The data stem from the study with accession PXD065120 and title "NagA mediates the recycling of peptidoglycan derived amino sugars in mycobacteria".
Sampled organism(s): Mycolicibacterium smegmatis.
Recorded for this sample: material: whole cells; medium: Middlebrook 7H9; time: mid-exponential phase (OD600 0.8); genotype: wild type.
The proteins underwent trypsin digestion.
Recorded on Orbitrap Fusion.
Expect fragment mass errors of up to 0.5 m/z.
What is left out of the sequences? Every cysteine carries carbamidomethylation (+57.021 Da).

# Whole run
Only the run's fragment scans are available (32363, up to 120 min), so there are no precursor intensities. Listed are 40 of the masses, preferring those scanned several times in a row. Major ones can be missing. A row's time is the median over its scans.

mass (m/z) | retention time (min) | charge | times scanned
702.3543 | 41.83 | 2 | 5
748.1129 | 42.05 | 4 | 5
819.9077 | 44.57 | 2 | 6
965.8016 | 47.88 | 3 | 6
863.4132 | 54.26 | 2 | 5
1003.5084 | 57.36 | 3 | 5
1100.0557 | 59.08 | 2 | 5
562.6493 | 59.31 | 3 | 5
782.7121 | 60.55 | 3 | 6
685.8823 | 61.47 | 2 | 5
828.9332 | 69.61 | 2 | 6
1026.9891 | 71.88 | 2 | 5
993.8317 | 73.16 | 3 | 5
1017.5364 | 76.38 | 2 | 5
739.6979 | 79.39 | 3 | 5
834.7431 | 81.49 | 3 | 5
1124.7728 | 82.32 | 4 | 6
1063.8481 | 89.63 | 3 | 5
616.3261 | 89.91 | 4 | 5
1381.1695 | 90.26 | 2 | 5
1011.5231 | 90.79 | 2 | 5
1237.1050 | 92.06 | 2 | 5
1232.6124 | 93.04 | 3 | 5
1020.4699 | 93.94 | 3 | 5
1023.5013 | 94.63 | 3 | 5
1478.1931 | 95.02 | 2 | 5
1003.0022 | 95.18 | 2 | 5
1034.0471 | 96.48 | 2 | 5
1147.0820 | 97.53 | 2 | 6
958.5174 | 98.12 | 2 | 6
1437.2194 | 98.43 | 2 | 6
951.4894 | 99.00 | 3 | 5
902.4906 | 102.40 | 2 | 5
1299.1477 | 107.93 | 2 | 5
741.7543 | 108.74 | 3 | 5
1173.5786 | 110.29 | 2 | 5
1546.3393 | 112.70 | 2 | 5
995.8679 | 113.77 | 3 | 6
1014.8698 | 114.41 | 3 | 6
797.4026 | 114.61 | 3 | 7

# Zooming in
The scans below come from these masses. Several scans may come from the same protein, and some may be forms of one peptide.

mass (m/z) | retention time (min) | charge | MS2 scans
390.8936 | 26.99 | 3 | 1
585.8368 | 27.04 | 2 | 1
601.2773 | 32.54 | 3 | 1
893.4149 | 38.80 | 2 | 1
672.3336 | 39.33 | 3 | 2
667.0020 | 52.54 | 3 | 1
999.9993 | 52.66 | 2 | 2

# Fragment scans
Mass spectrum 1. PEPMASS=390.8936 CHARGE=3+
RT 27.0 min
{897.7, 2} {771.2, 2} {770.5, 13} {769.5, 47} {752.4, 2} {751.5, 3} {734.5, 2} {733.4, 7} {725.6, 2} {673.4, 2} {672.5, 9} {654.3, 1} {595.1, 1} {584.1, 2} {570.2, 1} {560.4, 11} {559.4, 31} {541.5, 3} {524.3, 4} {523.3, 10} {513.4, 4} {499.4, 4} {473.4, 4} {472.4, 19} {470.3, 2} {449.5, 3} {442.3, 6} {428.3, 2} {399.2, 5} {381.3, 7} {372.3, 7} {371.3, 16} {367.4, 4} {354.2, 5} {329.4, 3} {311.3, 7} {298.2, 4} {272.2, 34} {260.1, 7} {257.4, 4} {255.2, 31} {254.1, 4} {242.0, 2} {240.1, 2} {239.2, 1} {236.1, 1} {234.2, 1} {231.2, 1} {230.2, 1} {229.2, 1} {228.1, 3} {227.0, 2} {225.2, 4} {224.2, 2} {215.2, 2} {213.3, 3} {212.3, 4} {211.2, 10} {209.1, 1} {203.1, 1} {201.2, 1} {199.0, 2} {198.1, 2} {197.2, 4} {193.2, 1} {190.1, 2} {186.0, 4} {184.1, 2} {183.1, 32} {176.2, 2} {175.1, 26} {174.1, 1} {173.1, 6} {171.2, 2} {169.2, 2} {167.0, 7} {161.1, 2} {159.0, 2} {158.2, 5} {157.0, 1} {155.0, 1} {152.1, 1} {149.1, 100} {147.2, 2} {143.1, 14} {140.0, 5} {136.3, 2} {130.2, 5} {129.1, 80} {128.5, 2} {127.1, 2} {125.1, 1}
Proposed peptide: AAMKPISTVPR (secure)
Fragment matches: b2 = 143.1, y1-NH3 = 158.2, y1 = 175.1, y2-NH3 = 255.2, y2 = 272.2, y3 = 371.3, y8²⁺ = 449.5, y4 = 472.4, y4 M+1 = 473.4, b5 = 499.4, y5 = 559.4, y5 M+1 = 560.4, y6 = 672.5, y6 M+1 = 673.4, y7-H2O = 751.5, y7 = 769.5, y7 M+1 = 770.5, y8 = 897.7

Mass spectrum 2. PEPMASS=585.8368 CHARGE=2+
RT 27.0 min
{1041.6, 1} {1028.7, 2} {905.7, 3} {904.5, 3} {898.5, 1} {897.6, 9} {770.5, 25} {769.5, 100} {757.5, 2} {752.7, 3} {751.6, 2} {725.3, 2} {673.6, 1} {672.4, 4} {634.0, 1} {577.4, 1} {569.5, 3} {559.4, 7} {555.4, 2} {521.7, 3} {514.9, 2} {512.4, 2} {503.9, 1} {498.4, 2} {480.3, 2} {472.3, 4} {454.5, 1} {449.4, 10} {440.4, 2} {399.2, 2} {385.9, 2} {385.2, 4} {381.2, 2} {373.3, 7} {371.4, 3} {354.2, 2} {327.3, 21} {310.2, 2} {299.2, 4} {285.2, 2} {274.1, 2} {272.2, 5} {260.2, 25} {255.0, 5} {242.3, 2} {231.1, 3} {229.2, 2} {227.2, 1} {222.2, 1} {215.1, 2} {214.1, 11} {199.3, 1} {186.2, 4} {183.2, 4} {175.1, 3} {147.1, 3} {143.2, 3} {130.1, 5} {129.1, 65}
Same neutral mass as scan 1, at another charge and at about the same time. Recurring here: scan 1's y1, y2, y4, y5, y6, y7, y8 and y8²⁺.
Proposed peptide: AAMKPISTVPR (secure)
Fragment matches: b2 = 143.2, y1 = 175.1, y2 = 272.2, b3 = 274.1, b4-NH3 = 385.2, y8²⁺ = 449.4, y4 = 472.3, y5 = 559.4, y6 = 672.4, y7 = 769.5, y7 M+1 = 770.5, y8 = 897.6, y8 M+1 = 898.5, y9 = 1028.7

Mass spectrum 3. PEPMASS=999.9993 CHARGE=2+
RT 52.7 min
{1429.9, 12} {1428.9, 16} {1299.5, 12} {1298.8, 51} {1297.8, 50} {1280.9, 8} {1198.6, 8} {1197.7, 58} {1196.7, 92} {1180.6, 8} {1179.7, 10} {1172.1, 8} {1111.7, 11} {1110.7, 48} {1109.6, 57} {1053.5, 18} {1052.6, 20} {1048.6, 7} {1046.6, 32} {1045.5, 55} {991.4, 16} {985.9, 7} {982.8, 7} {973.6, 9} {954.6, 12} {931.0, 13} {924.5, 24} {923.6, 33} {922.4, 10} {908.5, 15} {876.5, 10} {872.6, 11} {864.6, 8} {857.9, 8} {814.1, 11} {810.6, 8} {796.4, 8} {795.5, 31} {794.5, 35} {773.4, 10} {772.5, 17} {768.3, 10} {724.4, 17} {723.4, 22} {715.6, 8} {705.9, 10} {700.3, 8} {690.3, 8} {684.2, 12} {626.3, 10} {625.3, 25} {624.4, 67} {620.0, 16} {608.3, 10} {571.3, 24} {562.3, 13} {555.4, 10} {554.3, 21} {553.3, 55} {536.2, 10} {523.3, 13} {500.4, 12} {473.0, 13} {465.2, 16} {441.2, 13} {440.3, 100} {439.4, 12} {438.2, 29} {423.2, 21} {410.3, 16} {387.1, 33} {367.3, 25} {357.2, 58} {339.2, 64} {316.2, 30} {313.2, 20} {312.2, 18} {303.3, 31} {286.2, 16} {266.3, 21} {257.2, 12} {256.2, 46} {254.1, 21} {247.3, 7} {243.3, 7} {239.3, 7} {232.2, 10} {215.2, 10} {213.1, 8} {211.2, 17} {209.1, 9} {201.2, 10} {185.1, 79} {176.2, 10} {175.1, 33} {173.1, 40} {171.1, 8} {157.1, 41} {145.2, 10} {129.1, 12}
Proposed peptide: ALATVDMTSGEEAVAIHQR (secure)
Fragment matches: a2 or y1-H2O = 157.1, y1 = 175.1, b2 = 185.1, b3-NH3 = 239.3, b3 = 256.2, y2-NH3 = 286.2, y2 = 303.3, b4-H2O = 339.2, b4 = 357.2, y3-NH3 = 423.2, y3 = 440.3, y3 M+1 = 441.2, y4 or b6-H2O = 553.3, b6 = 571.3, y5 = 624.4, y5 M+1 = 625.3, y6 = 723.4, y14²⁺ = 772.5, y7 = 794.5, y16²⁺ = 872.6, y8 = 923.6, y8 M+1 = 924.5, a11 = 1048.6, y9 = 1052.6, y10 = 1109.6, y10 M+1 = 1110.7, y11 = 1196.7, y11 M+1 = 1197.7, y12 = 1297.8, y12 M+1 = 1298.8

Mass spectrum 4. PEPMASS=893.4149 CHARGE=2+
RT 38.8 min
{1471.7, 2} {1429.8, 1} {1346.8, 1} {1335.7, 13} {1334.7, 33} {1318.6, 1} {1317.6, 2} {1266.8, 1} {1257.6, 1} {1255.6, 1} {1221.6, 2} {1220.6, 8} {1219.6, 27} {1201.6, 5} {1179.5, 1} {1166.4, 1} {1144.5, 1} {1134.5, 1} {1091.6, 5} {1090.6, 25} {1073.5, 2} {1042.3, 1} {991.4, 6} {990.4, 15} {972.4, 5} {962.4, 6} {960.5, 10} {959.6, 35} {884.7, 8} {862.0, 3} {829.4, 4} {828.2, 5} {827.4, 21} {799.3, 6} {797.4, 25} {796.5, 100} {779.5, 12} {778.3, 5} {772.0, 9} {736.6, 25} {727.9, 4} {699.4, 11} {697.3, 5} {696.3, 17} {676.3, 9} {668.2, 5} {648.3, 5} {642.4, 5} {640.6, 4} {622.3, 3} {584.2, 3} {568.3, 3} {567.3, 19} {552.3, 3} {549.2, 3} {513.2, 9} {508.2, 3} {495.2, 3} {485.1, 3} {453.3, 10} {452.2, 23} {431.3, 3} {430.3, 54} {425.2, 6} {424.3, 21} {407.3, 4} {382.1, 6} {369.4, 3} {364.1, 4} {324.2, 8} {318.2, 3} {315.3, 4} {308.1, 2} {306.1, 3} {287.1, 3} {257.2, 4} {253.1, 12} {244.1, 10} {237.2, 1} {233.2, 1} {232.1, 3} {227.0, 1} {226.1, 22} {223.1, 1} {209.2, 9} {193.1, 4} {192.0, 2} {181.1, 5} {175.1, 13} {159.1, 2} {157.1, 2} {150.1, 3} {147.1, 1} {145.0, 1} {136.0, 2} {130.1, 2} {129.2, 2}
Proposed peptide: GSVAHDEMYPGPDGVVR (secure)
Fragment matches: y1 = 175.1, b3-H2O = 226.1, b3 = 244.1, y2-NH3 = 257.2, b4 = 315.3, a5 = 424.3, y4 = 430.3, y4 M+1 = 431.3, b5 = 452.2, b6-H2O = 549.2, b6 = 567.3, b6 M+1 = 568.3, y6 = 642.4, b7 = 696.3, b7 M+1 = 697.3, y7 = 699.4, y13²⁺ = 736.6, y14²⁺ = 772.0, y8-NH3 = 779.5, y8 = 796.5, y8 M+1 = 797.4, a8 = 799.3, b8 = 827.4, b8 M+1 = 828.2, precursor-H2O²⁺ = 884.7, y9 = 959.6, y9 M+1 = 960.5, a9 = 962.4, b9-H2O = 972.4, b9 = 990.4, b9 M+1 = 991.4, y10 = 1090.6, y10 M+1 = 1091.6, y11-H2O = 1201.6, y11 = 1219.6, y11 M+1 = 1220.6, y12-NH3 = 1317.6, y12-NH3 M+1 = 1318.6, y12 = 1334.7, y12 M+1 = 1335.7

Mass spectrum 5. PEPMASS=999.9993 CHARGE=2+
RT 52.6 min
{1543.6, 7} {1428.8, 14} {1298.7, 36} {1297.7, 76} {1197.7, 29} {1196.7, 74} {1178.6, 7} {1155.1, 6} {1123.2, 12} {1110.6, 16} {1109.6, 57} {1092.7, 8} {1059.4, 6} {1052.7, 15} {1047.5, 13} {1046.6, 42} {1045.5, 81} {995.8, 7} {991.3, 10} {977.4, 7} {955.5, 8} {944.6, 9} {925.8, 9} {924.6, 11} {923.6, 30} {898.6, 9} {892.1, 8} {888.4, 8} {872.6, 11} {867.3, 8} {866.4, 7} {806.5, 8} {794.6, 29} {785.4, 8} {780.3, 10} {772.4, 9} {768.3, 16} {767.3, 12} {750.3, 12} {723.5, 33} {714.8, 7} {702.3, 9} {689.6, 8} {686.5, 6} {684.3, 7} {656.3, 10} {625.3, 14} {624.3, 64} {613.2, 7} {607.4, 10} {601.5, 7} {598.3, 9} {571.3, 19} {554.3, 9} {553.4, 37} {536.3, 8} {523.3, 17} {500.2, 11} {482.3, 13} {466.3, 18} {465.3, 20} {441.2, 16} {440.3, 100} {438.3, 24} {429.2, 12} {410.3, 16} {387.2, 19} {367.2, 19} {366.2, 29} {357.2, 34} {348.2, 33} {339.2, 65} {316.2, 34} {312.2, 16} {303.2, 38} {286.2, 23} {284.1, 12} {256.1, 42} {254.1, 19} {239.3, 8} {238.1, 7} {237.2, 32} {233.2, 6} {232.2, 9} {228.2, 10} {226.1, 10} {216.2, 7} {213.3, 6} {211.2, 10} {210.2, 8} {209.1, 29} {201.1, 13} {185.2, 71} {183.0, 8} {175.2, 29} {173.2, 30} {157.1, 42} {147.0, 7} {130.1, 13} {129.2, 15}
Same precursor as scan 3 and at about the same time. The peaks in common include that scan's y6, y7, y8, y9, y10, y11, y12 and y14²⁺.
Proposed peptide: ALATVDMTSGEEAVAIHQR (secure)
Fragment matches: a2 or y1-H2O = 157.1, y1 = 175.2, b2 = 185.2, a3 = 228.2, b3-NH3 = 239.3, b3 = 256.1, y2-NH3 = 286.2, y2 = 303.2, b4-H2O = 339.2, b4 = 357.2, b5-H2O = 438.3, y3 = 440.3, y3 M+1 = 441.2, y4-NH3 = 536.3, y4 = 553.4, y4 M+1 = 554.3, b6 = 571.3, y5-NH3 = 607.4, y5 = 624.3, y5 M+1 = 625.3, b7-H2O = 684.3, b7 = 702.3, y13²⁺ = 714.8, y6 = 723.5, y14²⁺ = 772.4, b8-H2O = 785.4, y7 = 794.6, y16²⁺ or b9-H2O = 872.6, y8 = 923.6, y8 M+1 = 924.6, y18-H2O²⁺ = 955.5, precursor-H2O²⁺ = 991.3, y9 = 1052.7, y10-NH3 = 1092.7, y10 = 1109.6, y10 M+1 = 1110.6, y11-H2O = 1178.6, y11 = 1196.7, y11 M+1 = 1197.7, y12 = 1297.7, y12 M+1 = 1298.7, y13 or b15-H2O = 1428.8

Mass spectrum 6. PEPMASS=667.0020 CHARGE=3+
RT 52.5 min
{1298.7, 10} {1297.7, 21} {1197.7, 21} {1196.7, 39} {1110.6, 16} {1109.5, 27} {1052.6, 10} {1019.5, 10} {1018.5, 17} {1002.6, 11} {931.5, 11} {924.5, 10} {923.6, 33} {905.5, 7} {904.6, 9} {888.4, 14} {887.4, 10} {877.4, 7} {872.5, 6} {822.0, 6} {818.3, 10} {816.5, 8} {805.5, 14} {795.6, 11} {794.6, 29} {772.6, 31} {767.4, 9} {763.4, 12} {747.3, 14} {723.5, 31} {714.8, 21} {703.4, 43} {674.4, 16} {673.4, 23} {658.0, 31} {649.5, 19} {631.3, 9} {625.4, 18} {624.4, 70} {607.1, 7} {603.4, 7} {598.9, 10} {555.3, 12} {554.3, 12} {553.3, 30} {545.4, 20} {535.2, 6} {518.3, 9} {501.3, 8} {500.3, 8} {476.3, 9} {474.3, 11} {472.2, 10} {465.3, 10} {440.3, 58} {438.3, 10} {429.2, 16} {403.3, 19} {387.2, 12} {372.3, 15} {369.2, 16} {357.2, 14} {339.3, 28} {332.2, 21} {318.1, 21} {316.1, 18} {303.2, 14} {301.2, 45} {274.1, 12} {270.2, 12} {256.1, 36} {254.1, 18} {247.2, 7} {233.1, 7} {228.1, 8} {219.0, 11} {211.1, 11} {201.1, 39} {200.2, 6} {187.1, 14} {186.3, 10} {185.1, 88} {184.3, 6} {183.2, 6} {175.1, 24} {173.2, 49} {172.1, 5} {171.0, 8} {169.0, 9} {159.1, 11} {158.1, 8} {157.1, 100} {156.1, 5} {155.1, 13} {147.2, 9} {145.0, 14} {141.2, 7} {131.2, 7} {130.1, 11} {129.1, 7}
Same neutral mass as scan 3, at another charge and at about the same time. Shared peaks include that scan's y6, y7, y8, y9, y10, y11, y12 and y14²⁺.
Proposed peptide: ALATVDMTSGEEAVAIHQR (secure)
Fragment matches: a2 or y1-H2O = 157.1, y1 = 175.1, b2 = 185.1, a3 = 228.1, b3 = 256.1, y2 = 303.2, b4-H2O = 339.3, b4 = 357.2, b5-H2O = 438.3, y3 = 440.3, b10-H2O²⁺ = 465.3, b10²⁺ = 474.3, y4 = 553.3, y4 M+1 = 554.3, y10²⁺ = 555.3, y11²⁺ = 598.9, b12²⁺ = 603.4, y5 = 624.4, y5 M+1 = 625.4, y12²⁺ = 649.5, y13²⁺ or b15-H2O²⁺ = 714.8, y6 = 723.5, y14²⁺ = 772.6, y7 = 794.6, y7 M+1 = 795.6, y15²⁺ = 822.0, y8 = 923.6, y8 M+1 = 924.5, y9 = 1052.6, y10 = 1109.5, y10 M+1 = 1110.6, y11 = 1196.7, y11 M+1 = 1197.7, y12 = 1297.7, y12 M+1 = 1298.7

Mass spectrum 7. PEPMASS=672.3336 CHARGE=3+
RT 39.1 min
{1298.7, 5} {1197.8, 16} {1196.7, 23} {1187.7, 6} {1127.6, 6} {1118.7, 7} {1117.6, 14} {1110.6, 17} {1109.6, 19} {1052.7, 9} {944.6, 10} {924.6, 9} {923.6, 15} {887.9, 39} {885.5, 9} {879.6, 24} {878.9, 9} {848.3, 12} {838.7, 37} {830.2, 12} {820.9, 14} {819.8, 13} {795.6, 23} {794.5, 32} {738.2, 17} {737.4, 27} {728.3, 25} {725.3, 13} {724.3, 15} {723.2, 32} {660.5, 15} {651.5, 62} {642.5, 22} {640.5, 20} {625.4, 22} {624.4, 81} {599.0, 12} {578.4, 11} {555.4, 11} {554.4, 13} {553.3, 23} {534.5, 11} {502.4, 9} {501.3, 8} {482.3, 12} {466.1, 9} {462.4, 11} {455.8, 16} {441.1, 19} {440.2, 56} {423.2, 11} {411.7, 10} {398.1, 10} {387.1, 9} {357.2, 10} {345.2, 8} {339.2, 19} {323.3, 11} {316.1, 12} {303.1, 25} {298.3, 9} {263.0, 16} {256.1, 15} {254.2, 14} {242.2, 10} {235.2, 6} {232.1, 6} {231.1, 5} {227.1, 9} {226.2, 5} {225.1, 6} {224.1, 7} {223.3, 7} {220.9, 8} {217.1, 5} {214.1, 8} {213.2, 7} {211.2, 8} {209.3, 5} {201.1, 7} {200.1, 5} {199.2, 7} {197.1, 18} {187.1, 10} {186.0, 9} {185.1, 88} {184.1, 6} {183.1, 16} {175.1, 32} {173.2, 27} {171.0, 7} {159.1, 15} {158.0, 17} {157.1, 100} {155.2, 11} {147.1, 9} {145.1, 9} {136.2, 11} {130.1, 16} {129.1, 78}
Against scan 6, the neutral mass is about 15.99 Da heavier. The peaks in common include that scan's y4, y5, y7, y8, y9, y10, y11 and y11²⁺.
Proposed peptide: ALATVDM(ox)TSGEEAVAIHQR (secure)
Fragment matches: a2 or y1-H2O = 157.1, y1 = 175.1, b2 = 185.1, b3 = 256.1, y2 = 303.1, b4 = 357.2, y3-NH3 = 423.2, y3 = 440.2, y3 M+1 = 441.1, y8²⁺ = 462.4, b10²⁺ or y13³⁺ = 482.3, y4 = 553.3, y11²⁺ = 599.0, y5 = 624.4, y5 M+1 = 625.4, y13²⁺ or y6 = 723.2, y7 = 794.5, y8 = 923.6, y8 M+1 = 924.6, y9 = 1052.7, y10 = 1109.6, y11 = 1196.7, y11 M+1 = 1197.8

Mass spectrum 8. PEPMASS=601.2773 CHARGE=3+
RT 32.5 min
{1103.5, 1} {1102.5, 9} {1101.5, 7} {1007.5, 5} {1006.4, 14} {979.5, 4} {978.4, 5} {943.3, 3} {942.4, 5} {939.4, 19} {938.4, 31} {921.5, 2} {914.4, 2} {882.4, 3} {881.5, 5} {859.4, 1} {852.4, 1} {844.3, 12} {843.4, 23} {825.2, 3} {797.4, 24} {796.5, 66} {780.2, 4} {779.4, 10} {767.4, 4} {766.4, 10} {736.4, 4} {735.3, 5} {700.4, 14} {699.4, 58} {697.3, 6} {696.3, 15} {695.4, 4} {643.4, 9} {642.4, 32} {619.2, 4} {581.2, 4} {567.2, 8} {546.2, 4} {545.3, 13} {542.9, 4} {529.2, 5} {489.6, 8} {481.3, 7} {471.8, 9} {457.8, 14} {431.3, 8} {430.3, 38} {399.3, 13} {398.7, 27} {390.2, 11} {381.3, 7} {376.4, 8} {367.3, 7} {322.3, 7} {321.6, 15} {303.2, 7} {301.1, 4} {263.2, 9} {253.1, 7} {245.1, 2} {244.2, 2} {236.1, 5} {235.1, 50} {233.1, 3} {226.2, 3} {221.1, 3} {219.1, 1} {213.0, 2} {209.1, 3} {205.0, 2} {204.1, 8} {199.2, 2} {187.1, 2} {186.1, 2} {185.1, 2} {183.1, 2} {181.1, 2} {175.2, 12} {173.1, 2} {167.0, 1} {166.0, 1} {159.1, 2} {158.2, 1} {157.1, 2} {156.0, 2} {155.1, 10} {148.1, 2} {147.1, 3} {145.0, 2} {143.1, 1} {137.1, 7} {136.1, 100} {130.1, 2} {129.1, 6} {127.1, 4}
Compared with scan 4, this peptide measures about 15.99 Da heavier. The peaks in common include scan 4's b3, b6, b7, y1, y4, y6, y7 and y8. Moved by the same mass: scan 4's b8 to 843.4, b9 to 1006.4.
Proposed peptide: GSVAHDEM(ox)YPGPDGVVR (secure)
Fragment matches: b2-H2O = 127.1, imm(Y) = 136.1, y1 = 175.2, b3-H2O = 226.2, b3 = 244.2, y8-NH3²⁺ or y8-H2O²⁺ = 390.2, y8²⁺ = 398.7, y4 = 430.3, y4 M+1 = 431.3, y5 = 545.3, y5 M+1 = 546.2, b6 = 567.2, y6 = 642.4, y6 M+1 = 643.4, b7 = 696.3, b7 M+1 = 697.3, y7 = 699.4, y7 M+1 = 700.4, y8-NH3 = 779.4, y8-NH3 M+1 = 780.2, y8 = 796.5, y8 M+1 = 797.4, b8 = 843.4, b8 M+1 = 844.3, b9 = 1006.4, b9 M+1 = 1007.5

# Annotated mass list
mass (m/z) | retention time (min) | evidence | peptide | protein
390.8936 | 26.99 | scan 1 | AAMKPISTVPR | aroC
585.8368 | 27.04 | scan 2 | AAMKPISTVPR | aroC
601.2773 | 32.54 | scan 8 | GSVAHDEM(ox)YPGPDGVVR | aroC
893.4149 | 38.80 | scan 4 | GSVAHDEMYPGPDGVVR | aroC
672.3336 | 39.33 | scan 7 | ALATVDM(ox)TSGEEAVAIHQR | aroC
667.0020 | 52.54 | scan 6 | ALATVDMTSGEEAVAIHQR | aroC
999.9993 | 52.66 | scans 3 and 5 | ALATVDMTSGEEAVAIHQR | aroC

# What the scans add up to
- Scans 1, 2, 3, 4, 5, 6, 7 and 8: 3 peptides of Chorismate synthase (aroC, A0QWQ9). These scans cover residues 273-289 and 311-340 of its 399 residues.